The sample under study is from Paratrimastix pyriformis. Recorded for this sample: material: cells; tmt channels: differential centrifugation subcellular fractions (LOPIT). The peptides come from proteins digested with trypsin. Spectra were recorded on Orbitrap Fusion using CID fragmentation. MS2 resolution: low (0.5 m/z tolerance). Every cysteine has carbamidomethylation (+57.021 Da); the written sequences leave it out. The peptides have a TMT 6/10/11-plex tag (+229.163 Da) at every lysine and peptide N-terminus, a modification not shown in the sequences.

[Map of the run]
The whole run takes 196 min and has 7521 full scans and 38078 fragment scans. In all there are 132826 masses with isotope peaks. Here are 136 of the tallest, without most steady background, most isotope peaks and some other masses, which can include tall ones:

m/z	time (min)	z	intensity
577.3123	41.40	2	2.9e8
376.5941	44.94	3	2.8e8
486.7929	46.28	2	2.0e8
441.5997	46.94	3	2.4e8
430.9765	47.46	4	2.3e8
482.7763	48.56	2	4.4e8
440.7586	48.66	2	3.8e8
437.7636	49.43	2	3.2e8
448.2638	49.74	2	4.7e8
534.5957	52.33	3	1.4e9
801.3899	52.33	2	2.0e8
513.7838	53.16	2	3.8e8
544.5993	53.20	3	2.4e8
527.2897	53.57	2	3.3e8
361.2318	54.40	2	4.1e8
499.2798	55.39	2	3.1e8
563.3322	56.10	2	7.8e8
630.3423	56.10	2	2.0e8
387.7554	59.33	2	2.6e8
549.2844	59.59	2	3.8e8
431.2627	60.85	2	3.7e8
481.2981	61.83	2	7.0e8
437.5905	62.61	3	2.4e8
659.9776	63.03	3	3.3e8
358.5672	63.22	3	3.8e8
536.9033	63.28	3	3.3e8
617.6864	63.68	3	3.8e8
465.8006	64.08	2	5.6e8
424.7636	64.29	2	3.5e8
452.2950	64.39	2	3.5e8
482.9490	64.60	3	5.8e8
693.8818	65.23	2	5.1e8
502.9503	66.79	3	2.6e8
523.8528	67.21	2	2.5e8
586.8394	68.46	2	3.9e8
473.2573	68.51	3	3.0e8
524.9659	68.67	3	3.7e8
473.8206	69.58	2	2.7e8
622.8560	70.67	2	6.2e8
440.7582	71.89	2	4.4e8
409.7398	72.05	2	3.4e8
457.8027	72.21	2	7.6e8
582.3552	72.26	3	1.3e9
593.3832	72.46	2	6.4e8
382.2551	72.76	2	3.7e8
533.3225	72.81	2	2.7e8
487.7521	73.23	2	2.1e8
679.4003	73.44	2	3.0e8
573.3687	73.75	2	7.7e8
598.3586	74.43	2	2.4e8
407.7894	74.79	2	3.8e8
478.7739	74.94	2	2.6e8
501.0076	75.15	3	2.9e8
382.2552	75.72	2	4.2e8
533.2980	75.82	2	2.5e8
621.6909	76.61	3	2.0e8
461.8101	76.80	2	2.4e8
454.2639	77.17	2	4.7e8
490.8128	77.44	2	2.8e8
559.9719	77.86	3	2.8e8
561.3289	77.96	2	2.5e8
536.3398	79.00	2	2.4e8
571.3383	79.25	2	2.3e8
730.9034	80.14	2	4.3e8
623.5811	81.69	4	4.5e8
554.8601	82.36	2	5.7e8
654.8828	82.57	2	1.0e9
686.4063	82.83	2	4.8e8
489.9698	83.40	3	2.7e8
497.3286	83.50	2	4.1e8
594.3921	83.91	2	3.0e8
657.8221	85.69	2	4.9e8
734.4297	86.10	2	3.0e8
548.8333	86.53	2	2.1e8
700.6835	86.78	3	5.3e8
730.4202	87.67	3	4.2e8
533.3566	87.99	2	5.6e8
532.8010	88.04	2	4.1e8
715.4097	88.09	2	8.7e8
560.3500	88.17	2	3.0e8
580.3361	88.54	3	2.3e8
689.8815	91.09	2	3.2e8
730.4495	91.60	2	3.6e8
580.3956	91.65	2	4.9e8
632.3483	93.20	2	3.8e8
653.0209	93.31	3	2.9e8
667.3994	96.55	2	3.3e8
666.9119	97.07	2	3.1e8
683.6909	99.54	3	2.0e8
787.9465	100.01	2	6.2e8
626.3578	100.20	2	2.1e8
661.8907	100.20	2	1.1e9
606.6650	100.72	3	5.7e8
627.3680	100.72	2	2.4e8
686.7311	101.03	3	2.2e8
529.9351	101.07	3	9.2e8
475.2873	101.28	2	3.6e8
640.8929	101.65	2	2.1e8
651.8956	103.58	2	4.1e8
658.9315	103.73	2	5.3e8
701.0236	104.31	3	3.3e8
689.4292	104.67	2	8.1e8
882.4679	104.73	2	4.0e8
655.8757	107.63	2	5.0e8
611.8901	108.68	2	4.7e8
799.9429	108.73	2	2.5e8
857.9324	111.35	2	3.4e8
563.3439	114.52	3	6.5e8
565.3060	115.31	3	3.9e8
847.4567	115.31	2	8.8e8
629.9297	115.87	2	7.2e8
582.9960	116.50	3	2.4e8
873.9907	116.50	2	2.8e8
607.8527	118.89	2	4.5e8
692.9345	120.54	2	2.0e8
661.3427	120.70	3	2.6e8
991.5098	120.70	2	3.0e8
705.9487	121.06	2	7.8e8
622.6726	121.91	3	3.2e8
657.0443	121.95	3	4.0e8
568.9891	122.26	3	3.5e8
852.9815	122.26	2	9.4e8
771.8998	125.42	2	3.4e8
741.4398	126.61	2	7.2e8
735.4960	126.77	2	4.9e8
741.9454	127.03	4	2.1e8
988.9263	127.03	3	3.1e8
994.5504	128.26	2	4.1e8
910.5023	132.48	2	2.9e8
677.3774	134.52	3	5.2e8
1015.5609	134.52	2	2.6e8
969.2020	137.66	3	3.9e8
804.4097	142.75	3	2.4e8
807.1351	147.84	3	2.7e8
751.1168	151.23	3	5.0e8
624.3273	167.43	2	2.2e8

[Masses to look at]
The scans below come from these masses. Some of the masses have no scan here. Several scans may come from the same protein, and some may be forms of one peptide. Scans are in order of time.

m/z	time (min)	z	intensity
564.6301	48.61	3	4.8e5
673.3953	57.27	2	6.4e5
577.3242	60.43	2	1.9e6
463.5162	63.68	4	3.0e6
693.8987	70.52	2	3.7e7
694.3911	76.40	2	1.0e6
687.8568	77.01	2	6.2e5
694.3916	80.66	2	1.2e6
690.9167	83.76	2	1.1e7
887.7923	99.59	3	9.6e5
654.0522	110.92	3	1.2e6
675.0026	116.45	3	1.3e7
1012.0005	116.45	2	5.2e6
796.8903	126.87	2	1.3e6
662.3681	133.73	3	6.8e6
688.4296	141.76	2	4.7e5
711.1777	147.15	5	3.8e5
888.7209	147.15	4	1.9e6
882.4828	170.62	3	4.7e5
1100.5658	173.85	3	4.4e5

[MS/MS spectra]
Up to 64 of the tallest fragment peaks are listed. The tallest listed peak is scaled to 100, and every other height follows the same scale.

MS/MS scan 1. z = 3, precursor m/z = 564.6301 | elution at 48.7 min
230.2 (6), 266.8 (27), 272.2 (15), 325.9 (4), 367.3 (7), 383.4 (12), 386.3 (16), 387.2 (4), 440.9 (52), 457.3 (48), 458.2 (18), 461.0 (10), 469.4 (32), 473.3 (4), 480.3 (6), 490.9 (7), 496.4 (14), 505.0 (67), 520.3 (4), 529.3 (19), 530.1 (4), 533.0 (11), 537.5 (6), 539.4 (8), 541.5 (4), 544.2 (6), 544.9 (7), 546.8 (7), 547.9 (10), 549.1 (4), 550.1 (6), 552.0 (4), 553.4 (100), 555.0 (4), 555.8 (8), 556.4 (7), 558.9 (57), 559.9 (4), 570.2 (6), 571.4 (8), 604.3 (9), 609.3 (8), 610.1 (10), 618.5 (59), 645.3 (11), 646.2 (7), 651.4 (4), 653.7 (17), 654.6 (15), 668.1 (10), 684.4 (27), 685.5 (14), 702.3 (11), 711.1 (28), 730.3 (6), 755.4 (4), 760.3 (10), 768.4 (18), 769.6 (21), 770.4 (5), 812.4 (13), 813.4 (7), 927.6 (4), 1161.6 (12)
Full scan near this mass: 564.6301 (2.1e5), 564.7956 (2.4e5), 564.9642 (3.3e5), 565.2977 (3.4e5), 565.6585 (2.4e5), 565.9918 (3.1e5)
Ions assigned:
272.2 → y2
367.3 → b1
383.4 → b5 2+
386.3 → y3
387.2 → y3 13C
440.9 → b6 2+
457.3 → y4
458.2 → y4 13C
469.4 → b7 2+
480.3 → b2
505.0 → b8 2+
558.9 → prec-H2O 3+
618.5 → b10 2+
651.4 → b4
653.7 → b11 2+
684.4 → y6
685.5 → y6 13C
711.1 → b12 2+
755.4 → y7
812.4 → y8
813.4 → y8 13C
927.6 → y9
Match: HLGNNDGANLANPR, high
Source protein: inositol-3-phosphate synthase (PAPYR_1227, A0ABQ8USF5)

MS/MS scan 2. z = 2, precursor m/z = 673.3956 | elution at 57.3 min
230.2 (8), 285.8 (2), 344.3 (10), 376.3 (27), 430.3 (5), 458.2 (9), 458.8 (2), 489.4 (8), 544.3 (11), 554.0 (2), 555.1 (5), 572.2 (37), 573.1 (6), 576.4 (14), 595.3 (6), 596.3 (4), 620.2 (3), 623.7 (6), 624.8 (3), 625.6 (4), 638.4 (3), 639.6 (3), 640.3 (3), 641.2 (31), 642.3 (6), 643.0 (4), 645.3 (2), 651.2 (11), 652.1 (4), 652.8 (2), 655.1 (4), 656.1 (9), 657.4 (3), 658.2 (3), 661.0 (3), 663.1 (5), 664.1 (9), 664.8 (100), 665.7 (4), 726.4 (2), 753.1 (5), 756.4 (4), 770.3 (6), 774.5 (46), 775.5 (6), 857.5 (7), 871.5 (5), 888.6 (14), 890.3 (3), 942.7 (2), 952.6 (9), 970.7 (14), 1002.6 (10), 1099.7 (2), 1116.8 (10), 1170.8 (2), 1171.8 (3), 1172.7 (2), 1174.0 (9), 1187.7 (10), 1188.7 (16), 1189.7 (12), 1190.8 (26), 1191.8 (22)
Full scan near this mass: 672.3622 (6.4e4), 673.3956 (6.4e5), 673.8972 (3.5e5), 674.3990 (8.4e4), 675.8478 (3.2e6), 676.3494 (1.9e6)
Ions assigned:
344.3 → b1
376.3 → y1
430.3 → a2
458.2 → b2
489.4 → y2
544.3 → a3
572.2 → b3
573.1 → b3 13C
576.4 → y3
664.8 → prec-H2O 2+
770.3 → b5
774.5 → y5
775.5 → y5 13C
857.5 → b6
871.5 → y6-NH3
888.6 → y6
952.6 → b7-H2O
970.7 → b7
1002.6 → y7
Match: NNNPTSLK, high
Source protein: PCI domain protein (PAPYR_10634, A0ABQ8U5I9)

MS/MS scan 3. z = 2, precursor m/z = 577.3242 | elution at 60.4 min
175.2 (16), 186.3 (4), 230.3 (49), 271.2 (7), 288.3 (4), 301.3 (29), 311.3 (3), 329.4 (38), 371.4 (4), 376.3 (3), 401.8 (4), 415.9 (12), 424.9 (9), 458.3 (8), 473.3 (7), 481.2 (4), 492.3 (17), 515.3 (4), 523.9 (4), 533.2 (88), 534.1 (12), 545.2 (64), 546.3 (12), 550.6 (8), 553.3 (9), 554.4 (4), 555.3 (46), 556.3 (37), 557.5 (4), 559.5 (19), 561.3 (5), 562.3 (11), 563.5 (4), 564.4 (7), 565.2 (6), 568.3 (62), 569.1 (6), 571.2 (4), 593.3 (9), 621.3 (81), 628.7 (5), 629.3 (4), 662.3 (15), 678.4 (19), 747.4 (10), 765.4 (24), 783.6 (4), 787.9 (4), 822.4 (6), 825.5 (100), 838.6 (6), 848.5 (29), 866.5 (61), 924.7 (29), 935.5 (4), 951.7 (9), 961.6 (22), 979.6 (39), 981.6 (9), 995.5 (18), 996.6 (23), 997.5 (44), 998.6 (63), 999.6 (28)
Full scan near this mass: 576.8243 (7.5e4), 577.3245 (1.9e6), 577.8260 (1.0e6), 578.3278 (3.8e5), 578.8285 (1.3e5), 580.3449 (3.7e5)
Ions assigned:
175.2 → y1
271.2 → y2-NH3
288.3 → y2
301.3 → a1
329.4 → b1
371.4 → y3-H2O
458.3 → y4-H2O
492.3 → b2
515.3 → y5-H2O
533.2 → y5
534.1 → y5 13C
568.3 → prec-H2O 2+
593.3 → a3
621.3 → b3
662.3 → y6
678.4 → b4
747.4 → b5-H2O
765.4 → b5
825.5 → y7
848.5 → b6-H2O
866.5 → b6
961.6 → b7-H2O
979.6 → b7
Match: VYEGSTLR, high
Source protein: Ubiquitin carboxyl-terminal hydrolase 47 C-terminal domain-containing protein (PAPYR_2407, A0ABQ8UQB4)

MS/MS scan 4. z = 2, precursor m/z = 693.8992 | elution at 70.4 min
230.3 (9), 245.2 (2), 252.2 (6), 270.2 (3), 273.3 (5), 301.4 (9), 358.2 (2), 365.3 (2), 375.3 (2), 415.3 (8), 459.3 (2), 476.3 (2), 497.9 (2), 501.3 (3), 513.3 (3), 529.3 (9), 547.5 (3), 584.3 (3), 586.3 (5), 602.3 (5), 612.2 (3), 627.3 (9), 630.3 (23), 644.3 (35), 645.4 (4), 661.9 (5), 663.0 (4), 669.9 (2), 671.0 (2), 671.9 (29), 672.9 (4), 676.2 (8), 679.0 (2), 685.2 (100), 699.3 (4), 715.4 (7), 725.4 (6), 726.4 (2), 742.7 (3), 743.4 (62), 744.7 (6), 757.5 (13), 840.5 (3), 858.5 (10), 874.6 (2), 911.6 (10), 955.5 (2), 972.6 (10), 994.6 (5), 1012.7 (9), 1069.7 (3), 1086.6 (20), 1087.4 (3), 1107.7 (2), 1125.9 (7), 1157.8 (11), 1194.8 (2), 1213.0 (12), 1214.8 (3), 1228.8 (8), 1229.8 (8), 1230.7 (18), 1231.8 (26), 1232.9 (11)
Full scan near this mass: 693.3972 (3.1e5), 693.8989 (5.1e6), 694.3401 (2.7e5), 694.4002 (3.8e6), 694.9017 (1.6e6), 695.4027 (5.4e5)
Ions assigned:
245.2 → y2-NH3
273.3 → a1
301.4 → b1
358.2 → y3-NH3
375.3 → y3
415.3 → b2
459.3 → y4-NH3
476.3 → y4
501.3 → a3
529.3 → b3
547.5 → y5
602.3 → a4
612.2 → b4-H2O
627.3 → y6-NH3
630.3 → b4
644.3 → y6
645.4 → y6 13C
685.2 → prec-H2O 2+
725.4 → b5-H2O
743.4 → b5
757.5 → y7
858.5 → y8
911.6 → b7
955.5 → y9-NH3
972.6 → y9
994.6 → b8-H2O
1012.7 → b8
1069.7 → y10-NH3
1086.6 → y10
1107.7 → b9-H2O
1125.9 → b9
1194.8 → b10-H2O
Match: ANNTLPATLSR, high
Source protein: inositol-3-phosphate synthase (PAPYR_1227, A0ABQ8USF5)

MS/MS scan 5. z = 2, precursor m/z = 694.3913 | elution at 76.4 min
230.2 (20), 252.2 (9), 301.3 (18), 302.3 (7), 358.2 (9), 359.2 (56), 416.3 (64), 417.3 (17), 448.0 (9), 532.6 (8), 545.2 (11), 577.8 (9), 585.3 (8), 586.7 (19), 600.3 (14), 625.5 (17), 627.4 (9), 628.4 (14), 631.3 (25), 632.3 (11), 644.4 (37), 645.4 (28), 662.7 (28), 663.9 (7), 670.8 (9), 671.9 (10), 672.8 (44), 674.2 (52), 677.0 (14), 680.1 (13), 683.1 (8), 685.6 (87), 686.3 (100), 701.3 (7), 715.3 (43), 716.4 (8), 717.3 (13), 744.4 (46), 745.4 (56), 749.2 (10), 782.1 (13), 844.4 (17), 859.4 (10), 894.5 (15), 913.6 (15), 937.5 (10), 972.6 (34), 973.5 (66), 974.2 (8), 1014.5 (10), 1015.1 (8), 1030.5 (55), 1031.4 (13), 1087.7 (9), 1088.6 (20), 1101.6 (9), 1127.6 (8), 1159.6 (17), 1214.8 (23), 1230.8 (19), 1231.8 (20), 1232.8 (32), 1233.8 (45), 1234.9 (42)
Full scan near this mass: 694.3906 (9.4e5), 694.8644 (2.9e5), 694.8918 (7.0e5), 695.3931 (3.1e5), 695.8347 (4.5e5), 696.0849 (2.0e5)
Ions assigned:
301.3 → b1
358.2 → y3-NH3
416.3 → b2
417.3 → b2 13C
627.4 → y6-NH3
631.3 → b4
632.3 → b4 13C
644.4 → y6
685.6 → prec-H2O 2+
686.3 → prec-NH3 2+
744.4 → b5
894.5 → b7-H2O
972.6 → y9
1087.7 → y10
Match: AN[Deamidated]NTLPATLSR, low
Source protein: inositol-3-phosphate synthase (PAPYR_1227, A0ABQ8USF5), if the peptide is right

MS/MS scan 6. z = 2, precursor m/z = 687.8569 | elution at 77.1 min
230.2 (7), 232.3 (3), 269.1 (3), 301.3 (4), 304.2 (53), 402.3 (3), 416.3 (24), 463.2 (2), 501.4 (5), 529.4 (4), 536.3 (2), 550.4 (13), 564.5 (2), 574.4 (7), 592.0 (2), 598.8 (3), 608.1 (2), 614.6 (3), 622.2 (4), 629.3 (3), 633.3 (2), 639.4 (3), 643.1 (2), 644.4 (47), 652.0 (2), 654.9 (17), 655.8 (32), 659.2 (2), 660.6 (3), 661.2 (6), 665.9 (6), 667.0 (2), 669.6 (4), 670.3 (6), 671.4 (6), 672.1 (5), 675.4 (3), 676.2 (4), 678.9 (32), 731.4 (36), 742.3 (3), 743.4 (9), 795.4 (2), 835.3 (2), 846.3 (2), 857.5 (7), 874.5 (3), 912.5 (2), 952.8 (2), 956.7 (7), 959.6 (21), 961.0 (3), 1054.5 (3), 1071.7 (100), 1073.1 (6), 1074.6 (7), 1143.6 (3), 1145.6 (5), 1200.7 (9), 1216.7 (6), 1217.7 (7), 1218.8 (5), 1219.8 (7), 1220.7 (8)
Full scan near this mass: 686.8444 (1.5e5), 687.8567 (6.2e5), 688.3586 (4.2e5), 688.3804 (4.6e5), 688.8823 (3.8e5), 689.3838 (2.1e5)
Ions assigned:
301.3 → b1
304.2 → y2
402.3 → y3-NH3
416.3 → b2
529.4 → b3
644.4 → b4
678.9 → prec-H2O 2+
731.4 → y6
743.4 → b5
857.5 → b6
956.7 → b7
959.6 → y8
1071.7 → b8
1074.6 → y9
1200.7 → b9
Match: ADIDVNVDER, high
Source protein: beta-glucosidase (PAPYR_6517, A0ABQ8UF11)

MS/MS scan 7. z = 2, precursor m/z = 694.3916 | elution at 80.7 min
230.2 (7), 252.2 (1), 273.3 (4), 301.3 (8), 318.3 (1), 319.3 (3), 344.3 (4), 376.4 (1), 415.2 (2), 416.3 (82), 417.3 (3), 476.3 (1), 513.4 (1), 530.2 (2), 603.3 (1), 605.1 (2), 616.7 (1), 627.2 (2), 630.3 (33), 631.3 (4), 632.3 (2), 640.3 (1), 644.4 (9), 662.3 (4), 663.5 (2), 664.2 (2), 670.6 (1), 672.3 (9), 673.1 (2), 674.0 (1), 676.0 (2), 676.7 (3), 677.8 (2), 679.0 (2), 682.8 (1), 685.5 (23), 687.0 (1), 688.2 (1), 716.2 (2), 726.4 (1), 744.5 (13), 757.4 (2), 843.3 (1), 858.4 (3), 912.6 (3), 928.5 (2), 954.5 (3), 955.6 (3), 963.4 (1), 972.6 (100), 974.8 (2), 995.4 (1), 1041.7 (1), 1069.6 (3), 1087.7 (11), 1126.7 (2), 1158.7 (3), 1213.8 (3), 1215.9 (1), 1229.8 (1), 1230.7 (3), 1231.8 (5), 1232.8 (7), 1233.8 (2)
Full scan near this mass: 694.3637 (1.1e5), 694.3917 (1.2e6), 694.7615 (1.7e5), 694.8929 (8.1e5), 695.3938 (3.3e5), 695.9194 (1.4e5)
Relative to scan 4, the neutral mass is about 0.98 Da heavier. Shared peaks include scan 4's b1, y6, y7, y8 and y9.
Ions assigned:
273.3 → a1
301.3 → b1
416.3 → b2
417.3 → b2 13C
644.4 → y6
685.5 → prec-H2O 2+
744.5 → b5
757.4 → y7
858.4 → y8
912.6 → b7
954.5 → y9-H2O
972.6 → y9
1069.6 → y10-H2O
1087.7 → y10
1213.8 → b10
Match: AN[Deamidated]NTLPATLSR, high
Source protein: inositol-3-phosphate synthase (PAPYR_1227, A0ABQ8USF5)

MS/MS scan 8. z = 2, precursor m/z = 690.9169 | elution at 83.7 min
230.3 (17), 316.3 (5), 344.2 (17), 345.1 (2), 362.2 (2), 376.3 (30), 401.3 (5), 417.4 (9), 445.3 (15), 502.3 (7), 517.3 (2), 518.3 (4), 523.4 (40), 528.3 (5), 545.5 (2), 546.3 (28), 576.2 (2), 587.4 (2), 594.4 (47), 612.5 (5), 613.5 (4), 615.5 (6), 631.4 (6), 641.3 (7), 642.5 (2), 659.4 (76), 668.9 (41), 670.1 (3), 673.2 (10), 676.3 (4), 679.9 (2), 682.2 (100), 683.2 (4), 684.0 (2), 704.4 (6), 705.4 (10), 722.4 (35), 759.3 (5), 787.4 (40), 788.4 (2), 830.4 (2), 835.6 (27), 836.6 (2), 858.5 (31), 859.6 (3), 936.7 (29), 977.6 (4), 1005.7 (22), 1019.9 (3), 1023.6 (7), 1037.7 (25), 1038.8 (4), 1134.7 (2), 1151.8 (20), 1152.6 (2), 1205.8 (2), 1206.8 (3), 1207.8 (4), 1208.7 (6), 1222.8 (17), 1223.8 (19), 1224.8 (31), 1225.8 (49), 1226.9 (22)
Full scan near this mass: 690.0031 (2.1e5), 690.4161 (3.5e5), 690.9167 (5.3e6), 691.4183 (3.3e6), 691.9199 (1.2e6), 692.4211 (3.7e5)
Ions assigned:
316.3 → a1
344.2 → b1
376.3 → y1
417.4 → a2
445.3 → b2
518.3 → a3
523.4 → y2
528.3 → b3-H2O
546.3 → b3
594.4 → y3
631.4 → a4
641.3 → b4-H2O
659.4 → b4
682.2 → prec-H2O 2+
705.4 → y4-NH3
722.4 → y4
787.4 → b5
788.4 → b5 13C
835.6 → y5
836.6 → y5 13C
858.5 → b6
859.6 → b6 13C
936.7 → y6
977.6 → a7
1005.7 → b7
1037.7 → y7
1038.8 → y7 13C
Match: NTTLQAFK, high
Source protein: Ubiquitin carboxyl-terminal hydrolase 47 C-terminal domain-containing protein (PAPYR_2407, A0ABQ8UQB4)

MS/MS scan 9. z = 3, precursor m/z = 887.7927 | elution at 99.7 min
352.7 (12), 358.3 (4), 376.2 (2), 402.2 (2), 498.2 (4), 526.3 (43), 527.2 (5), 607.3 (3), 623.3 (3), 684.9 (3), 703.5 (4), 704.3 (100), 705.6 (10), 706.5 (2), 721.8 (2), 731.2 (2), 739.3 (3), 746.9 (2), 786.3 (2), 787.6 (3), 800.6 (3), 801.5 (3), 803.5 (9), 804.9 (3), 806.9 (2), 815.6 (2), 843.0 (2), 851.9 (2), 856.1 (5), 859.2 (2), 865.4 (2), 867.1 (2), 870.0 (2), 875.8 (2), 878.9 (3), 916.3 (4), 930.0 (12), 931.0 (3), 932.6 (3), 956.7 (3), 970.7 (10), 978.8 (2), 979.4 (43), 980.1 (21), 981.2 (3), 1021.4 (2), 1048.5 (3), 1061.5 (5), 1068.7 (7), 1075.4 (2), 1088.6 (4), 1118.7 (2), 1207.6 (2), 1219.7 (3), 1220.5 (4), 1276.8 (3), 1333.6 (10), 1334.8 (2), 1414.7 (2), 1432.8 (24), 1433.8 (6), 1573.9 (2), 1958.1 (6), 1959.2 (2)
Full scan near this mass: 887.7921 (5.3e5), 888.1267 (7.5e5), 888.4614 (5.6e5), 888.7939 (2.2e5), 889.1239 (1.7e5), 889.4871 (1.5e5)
Ions assigned:
352.7 → y4 2+
376.2 → y1
402.2 → y5 2+
526.3 → b4
527.2 → b4 13C
607.3 → y3
623.3 → b5
704.3 → y4
721.8 → y12 2+
786.3 → y5-NH3
787.6 → b15 2+
803.5 → y5
930.0 → b18 2+
932.6 → b8
970.7 → b19-H2O 2+
979.4 → b19 2+
1061.5 → b9
1068.7 → y19 2+
1088.6 → y8
1118.7 → b10
1219.7 → b11
1276.8 → b12
1958.1 → b19
1959.2 → b19 13C
Match: GAPAPPPDEGTGPAEGDLVPCAK, high
Source protein: A C2HC-type zinc-finger protein (PAPYR_3811, A0ABQ8UNP6)

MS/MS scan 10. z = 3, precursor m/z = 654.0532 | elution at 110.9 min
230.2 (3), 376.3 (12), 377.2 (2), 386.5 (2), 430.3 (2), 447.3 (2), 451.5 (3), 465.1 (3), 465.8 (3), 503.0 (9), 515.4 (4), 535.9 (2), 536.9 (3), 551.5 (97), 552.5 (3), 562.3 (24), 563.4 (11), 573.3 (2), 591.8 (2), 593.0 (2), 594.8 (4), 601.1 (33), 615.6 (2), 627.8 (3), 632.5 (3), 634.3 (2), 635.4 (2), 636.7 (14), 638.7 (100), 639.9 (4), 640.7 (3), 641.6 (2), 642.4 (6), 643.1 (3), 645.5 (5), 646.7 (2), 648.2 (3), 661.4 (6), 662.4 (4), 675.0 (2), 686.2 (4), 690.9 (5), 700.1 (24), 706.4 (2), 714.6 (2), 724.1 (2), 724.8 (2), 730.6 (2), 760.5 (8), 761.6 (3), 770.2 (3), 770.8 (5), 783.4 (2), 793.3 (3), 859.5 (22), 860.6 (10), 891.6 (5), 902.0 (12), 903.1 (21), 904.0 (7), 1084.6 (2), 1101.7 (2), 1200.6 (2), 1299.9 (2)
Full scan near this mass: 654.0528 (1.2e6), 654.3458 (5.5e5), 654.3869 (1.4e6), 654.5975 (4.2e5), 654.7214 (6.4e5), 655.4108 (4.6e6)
Ions assigned:
376.3 → y1
377.2 → y1 13C
430.3 → y5 2+
551.5 → b8 2+
562.3 → y2
563.4 → y2 13C
591.8 → b9-H2O 2+
601.1 → b9 2+
661.4 → y3
686.2 → y10 2+
690.9 → b11-H2O 2+
700.1 → b11 2+
760.5 → y4
761.6 → y4 13C
783.4 → b5-NH3
859.5 → y5
860.6 → y5 13C
1200.6 → b9
1299.9 → b10
Match: GFRPIEGDVVVWK, high
Source protein: Ubiquitin carboxyl-terminal hydrolase 47 C-terminal domain-containing protein (PAPYR_2407, A0ABQ8UQB4)

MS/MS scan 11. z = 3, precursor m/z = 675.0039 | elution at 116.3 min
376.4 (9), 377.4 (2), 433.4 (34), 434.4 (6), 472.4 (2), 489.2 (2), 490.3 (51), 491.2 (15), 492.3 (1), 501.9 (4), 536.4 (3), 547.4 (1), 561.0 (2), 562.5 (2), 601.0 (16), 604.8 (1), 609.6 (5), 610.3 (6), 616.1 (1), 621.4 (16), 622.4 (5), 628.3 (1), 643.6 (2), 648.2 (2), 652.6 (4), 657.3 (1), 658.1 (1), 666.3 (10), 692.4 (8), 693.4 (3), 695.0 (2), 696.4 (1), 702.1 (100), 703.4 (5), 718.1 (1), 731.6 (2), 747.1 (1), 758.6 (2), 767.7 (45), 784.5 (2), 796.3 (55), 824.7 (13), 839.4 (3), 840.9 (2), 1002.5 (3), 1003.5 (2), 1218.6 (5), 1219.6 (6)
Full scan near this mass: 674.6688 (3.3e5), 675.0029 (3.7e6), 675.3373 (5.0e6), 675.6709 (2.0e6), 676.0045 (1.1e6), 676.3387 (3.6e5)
Ions assigned:
376.4 → y1
377.4 → y1 13C
433.4 → y2
434.4 → y2 13C
472.4 → y3-H2O
490.3 → y3
491.2 → y3 13C
536.4 → b7-H2O 2+
601.0 → b8-H2O 2+
621.4 → y4
622.4 → y4 13C
666.3 → b9 2+
692.4 → y5
693.4 → y5 13C
702.1 → b10 2+
758.6 → b11-H2O 2+
767.7 → b11 2+
796.3 → y12 2+ or b12 2+
824.7 → b13 2+
839.4 → b5
1002.5 → b6
1218.6 → b8
Match: AMDEYYSEIAMGGK, high
Source protein: inositol-3-phosphate synthase (PAPYR_1227, A0ABQ8USF5)

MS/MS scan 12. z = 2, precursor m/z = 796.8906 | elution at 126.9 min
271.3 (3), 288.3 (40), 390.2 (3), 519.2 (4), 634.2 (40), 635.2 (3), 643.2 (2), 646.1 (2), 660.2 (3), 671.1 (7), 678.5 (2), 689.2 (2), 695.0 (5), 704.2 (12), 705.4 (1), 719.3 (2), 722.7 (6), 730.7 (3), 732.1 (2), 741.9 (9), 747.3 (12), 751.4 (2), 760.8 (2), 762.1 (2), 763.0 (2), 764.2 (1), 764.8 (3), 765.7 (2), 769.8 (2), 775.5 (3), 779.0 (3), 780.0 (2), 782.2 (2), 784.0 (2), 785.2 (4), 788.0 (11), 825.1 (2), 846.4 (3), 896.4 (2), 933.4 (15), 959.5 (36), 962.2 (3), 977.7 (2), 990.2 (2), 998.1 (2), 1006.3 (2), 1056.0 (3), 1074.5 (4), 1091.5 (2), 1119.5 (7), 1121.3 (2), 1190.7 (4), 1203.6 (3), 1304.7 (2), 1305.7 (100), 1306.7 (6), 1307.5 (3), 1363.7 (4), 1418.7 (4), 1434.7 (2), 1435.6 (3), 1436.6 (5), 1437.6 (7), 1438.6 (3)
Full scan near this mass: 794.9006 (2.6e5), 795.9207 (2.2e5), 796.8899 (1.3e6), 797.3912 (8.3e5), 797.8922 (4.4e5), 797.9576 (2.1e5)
Ions assigned:
271.3 → y2-NH3
288.3 → y2
390.2 → b1
519.2 → b2
634.2 → b3
635.2 → b3 13C
660.2 → y5
719.3 → a4
747.3 → b4
788.0 → prec-H2O 2+
846.4 → y6
933.4 → b5
959.5 → y7
1074.5 → y8
1119.5 → b6
1190.7 → b7
1203.6 → y9
1305.7 → b8
1306.7 → b8 13C
1418.7 → b9
Match: CEDIWWADLR, high
Source protein: F-box domain-containing protein (PAPYR_1575, A0ABQ8UTY9)

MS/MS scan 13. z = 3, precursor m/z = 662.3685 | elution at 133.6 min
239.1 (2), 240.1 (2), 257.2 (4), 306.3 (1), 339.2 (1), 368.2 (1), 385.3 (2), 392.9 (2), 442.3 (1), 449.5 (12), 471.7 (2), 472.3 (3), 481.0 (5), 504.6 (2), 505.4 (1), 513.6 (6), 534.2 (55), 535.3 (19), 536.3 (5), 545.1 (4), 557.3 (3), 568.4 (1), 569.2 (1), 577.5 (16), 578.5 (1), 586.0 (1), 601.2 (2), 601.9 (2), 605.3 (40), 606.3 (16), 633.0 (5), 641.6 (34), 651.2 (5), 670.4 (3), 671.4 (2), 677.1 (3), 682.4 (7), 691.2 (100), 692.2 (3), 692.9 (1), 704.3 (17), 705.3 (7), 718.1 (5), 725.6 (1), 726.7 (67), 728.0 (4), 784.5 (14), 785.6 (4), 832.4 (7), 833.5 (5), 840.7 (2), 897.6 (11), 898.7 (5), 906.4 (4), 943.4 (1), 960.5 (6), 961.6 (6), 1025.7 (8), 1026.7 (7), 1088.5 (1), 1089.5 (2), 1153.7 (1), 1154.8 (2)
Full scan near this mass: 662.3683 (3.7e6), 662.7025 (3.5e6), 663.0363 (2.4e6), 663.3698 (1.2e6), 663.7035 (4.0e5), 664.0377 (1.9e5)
Ions assigned:
449.5 → b6 2+
481.0 → y8 2+
534.2 → y4
535.3 → y4 13C
557.3 → b3
577.5 → b8 2+
605.3 → y5
606.3 → y5 13C
641.6 → b9 2+
670.4 → b4
671.4 → b4 13C
691.2 → b10 2+
704.3 → y6
705.3 → y6 13C
726.7 → b11 2+
784.5 → b5
785.6 → b5 13C
832.4 → y7
897.6 → b6
898.7 → b6 13C
960.5 → y8
1025.7 → b7
1088.5 → y9
Match: VLDINLQQQVAPMMR, high
Source protein: inositol-3-phosphate synthase (PAPYR_1227, A0ABQ8USF5)

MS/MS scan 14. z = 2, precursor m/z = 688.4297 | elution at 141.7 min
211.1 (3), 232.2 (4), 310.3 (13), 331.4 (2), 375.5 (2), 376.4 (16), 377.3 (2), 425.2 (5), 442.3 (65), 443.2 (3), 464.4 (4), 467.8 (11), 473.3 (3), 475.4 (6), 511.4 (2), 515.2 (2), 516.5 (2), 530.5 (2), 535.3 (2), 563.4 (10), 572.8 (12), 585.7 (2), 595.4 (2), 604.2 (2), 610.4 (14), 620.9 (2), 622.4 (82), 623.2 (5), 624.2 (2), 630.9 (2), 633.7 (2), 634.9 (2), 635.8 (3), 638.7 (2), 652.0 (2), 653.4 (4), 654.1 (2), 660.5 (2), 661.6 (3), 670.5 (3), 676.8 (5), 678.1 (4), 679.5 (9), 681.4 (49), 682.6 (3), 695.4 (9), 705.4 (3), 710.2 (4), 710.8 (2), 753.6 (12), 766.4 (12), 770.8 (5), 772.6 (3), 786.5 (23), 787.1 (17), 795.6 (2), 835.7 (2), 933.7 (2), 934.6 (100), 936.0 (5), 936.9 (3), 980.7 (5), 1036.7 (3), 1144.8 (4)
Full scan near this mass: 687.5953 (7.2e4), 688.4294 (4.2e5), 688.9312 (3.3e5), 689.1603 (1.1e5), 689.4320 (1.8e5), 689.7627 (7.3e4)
Ions assigned:
232.2 → y2
425.2 → y4-NH3
442.3 → y4
443.2 → y4 13C
511.4 → b3
610.4 → b4
653.4 → a5
679.5 → prec-H2O 2+
681.4 → b5
695.4 → y7
766.4 → y8
835.7 → b7
934.6 → b8
1144.8 → b10
Match: APLVAPGVPLVN, high
Source protein: inositol-3-phosphate synthase (PAPYR_1227, A0ABQ8USF5)

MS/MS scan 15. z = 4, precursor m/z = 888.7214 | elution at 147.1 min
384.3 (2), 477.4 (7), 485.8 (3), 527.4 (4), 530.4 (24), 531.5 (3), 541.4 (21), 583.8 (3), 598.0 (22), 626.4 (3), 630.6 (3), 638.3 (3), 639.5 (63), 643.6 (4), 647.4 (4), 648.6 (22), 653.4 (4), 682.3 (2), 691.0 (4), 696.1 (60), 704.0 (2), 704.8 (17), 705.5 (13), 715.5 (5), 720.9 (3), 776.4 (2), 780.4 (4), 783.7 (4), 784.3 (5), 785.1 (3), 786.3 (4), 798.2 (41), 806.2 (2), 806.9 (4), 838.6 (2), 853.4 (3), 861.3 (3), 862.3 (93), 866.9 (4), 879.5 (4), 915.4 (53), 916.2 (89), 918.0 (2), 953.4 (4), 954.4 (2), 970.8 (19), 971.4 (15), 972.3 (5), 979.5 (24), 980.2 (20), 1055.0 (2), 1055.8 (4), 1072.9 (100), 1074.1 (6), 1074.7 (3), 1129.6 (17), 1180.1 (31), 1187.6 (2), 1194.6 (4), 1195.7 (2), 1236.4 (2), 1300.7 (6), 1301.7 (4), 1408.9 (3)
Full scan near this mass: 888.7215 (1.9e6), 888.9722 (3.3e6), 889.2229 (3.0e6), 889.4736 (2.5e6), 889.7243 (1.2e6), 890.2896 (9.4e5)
Ions assigned:
384.3 → b5 2+
477.4 → b7 2+
530.4 → y3
531.5 → y3 13C
541.4 → b8 2+
598.0 → b9 2+
626.4 → y4-NH3
638.3 → b4
643.6 → y4
648.6 → b10 2+
704.8 → b11 2+
720.9 → y11 2+
780.4 → y5
798.2 → b12 2+
838.6 → b6
862.3 → b13 2+
866.9 → y13 2+
879.5 → y6
915.4 → y14 2+
953.4 → b7
954.4 → b7 13C
970.8 → b23 3+ or y15-H2O 2+
979.5 → y15 2+
1072.9 → y16 2+
1129.6 → y17 2+
1187.6 → b18 2+
1194.6 → b9
1195.7 → b9 13C
1408.9 → b11
Match: THGIEADQITLWQPYEFDLADVHLPGK, high
Source protein: Ubiquitin carboxyl-terminal hydrolase 47 C-terminal domain-containing protein (PAPYR_2407, A0ABQ8UQB4)

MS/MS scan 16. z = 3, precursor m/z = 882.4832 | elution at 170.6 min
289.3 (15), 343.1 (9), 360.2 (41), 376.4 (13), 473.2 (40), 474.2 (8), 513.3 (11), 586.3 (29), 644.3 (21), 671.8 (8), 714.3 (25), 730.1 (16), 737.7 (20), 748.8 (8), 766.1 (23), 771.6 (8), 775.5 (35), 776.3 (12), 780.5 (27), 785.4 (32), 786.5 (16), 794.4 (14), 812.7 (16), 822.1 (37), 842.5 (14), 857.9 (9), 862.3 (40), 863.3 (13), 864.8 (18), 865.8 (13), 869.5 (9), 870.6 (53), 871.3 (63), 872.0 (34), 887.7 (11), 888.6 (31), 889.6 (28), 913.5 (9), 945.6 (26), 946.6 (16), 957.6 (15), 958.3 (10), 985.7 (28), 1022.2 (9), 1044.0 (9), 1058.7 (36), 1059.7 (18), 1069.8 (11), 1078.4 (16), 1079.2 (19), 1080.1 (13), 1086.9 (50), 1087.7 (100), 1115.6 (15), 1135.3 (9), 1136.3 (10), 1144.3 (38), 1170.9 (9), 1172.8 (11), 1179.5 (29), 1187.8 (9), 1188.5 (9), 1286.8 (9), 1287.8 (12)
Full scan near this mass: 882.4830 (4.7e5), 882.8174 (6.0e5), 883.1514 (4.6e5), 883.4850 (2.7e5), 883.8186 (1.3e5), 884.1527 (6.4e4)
Ions assigned:
289.3 → y2
343.1 → b1 or y3-NH3
360.2 → y3
473.2 → y4
474.2 → y4 13C
513.3 → b3
586.3 → y5
644.3 → b4
714.3 → y6
730.1 → b13 2+
737.7 → y14 2+
766.1 → y15 2+
771.6 → b14-H2O 2+
775.5 → b5
776.3 → b5 13C
780.5 → b14 2+
785.4 → y7
786.5 → y7 13C
794.4 → y16 2+
822.1 → b15-H2O 2+
869.5 → y8-NH3
870.6 → b6-H2O or y18-H2O 2+
888.6 → b6
945.6 → b7
946.6 → b7 13C
957.6 → b18-H2O 2+
985.7 → y9
1058.7 → b8
1059.7 → b8 13C
1086.9 → b20 2+ or y10
1115.6 → b9
1172.8 → b10
1179.5 → b22 2+
1187.8 → y11
1286.8 → b11
Match: LGLMMIGLGGNN[Deamidated]GTTVTAQILANR, medium; alternatively LGLMMIGLGGN[Deamidated]NGTTVTAQILANR, very low
The peaks do not settle the modification site.
Source protein: inositol-3-phosphate synthase (PAPYR_1227, A0ABQ8USF5)

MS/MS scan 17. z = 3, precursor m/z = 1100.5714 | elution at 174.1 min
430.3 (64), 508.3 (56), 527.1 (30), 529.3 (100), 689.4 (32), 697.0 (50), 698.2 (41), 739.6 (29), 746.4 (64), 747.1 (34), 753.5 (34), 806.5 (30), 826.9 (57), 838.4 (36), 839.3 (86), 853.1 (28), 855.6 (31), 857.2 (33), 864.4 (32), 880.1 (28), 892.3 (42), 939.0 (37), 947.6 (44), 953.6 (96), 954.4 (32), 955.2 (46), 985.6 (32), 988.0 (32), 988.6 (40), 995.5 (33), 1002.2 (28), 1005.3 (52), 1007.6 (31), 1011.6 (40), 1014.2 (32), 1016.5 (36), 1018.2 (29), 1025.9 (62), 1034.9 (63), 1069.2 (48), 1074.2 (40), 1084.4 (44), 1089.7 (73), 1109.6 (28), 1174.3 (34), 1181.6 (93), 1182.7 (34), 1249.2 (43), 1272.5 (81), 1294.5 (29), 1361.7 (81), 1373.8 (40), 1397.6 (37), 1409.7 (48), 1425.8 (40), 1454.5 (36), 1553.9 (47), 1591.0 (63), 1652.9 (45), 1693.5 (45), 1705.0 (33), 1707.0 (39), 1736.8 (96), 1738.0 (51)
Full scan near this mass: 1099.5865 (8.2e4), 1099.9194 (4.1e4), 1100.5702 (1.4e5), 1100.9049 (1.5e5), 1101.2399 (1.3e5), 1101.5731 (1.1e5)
Ions assigned:
430.3 → b2
508.3 → y4
529.3 → b3
739.6 → b5
806.5 → y7
826.9 → y14 2+
853.1 → b15 2+
855.6 → y15 2+
953.6 → b7 or y8
1002.2 → y18-H2O 2+
1174.3 → b20 2+ or y21 2+
1181.6 → y10
1182.7 → y10 13C
1294.5 → y11
1361.7 → b23 2+
1409.7 → y12
1454.5 → b25 2+
1591.0 → b13
1652.9 → y14
1705.0 → b15
Match: SLVPLVDPTQIVVGGWDINNM[Oxidation]NLADAM[Oxidation]R, high
Source protein: inositol-3-phosphate synthase (PAPYR_1227, A0ABQ8USF5)

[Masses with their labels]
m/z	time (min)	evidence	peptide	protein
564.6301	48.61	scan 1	HLGNNDGANLANPR	inositol-3-phosphate synthase (A0ABQ8USF5)
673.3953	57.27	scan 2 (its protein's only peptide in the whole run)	NNNPTSLK	PCI domain protein (A0ABQ8U5I9) (rests on one peptide)
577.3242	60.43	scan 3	VYEGSTLR	Ubiquitin carboxyl-terminal hydrolase 47 C-terminal domain-containing protein (A0ABQ8UQB4)
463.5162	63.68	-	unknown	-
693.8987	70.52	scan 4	ANNTLPATLSR	inositol-3-phosphate synthase (A0ABQ8USF5)
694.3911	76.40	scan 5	AN[Deamidated]NTLPATLSR (only a guess)	inositol-3-phosphate synthase (A0ABQ8USF5), if the peptide is right
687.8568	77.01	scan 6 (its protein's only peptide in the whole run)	ADIDVNVDER	beta-glucosidase (A0ABQ8UF11) (rests on one peptide)
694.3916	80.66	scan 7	AN[Deamidated]NTLPATLSR	inositol-3-phosphate synthase (A0ABQ8USF5)
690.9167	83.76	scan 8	NTTLQAFK	Ubiquitin carboxyl-terminal hydrolase 47 C-terminal domain-containing protein (A0ABQ8UQB4)
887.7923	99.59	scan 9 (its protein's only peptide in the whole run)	GAPAPPPDEGTGPAEGDLVPCAK	A C2HC-type zinc-finger protein (A0ABQ8UNP6) (rests on one peptide)
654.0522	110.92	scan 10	GFRPIEGDVVVWK	Ubiquitin carboxyl-terminal hydrolase 47 C-terminal domain-containing protein (A0ABQ8UQB4)
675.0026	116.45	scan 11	AMDEYYSEIAMGGK	inositol-3-phosphate synthase (A0ABQ8USF5)
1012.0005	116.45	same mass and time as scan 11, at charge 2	AMDEYYSEIAMGGK	inositol-3-phosphate synthase (A0ABQ8USF5)
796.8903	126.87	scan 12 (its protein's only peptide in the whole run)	CEDIWWADLR	F-box domain-containing protein (A0ABQ8UTY9) (rests on one peptide)
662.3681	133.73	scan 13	VLDINLQQQVAPMMR	inositol-3-phosphate synthase (A0ABQ8USF5)
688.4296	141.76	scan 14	APLVAPGVPLVN	inositol-3-phosphate synthase (A0ABQ8USF5)
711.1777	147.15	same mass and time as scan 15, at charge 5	THGIEADQITLWQPYEFDLADVHLPGK	Ubiquitin carboxyl-terminal hydrolase 47 C-terminal domain-containing protein (A0ABQ8UQB4)
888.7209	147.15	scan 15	THGIEADQITLWQPYEFDLADVHLPGK	Ubiquitin carboxyl-terminal hydrolase 47 C-terminal domain-containing protein (A0ABQ8UQB4)
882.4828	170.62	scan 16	LGLMMIGLGGNN[Deamidated]GTTVTAQILANR (site uncertain)	inositol-3-phosphate synthase (A0ABQ8USF5)
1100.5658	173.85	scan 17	SLVPLVDPTQIVVGGWDINNM[Oxidation]NLADAM[Oxidation]R	inositol-3-phosphate synthase (A0ABQ8USF5)

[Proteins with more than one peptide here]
- Scans 1, 4, 7, 11, 13, 14, 16 and 17: 7 peptides of inositol-3-phosphate synthase (PAPYR_1227, A0ABQ8USF5). These scans cover residues 56-79, 121-148, 152-166, 188-198, 333-346, 396-409 and 472-483 of its 530 residues. Scan 5 may belong here too.
- Scans 3, 8, 10 and 15: 4 peptides of Ubiquitin carboxyl-terminal hydrolase 47 C-terminal domain-containing protein (PAPYR_2407, A0ABQ8UQB4). These scans cover residues 63-70, 116-123, 398-424 and 449-461 of its 529 residues.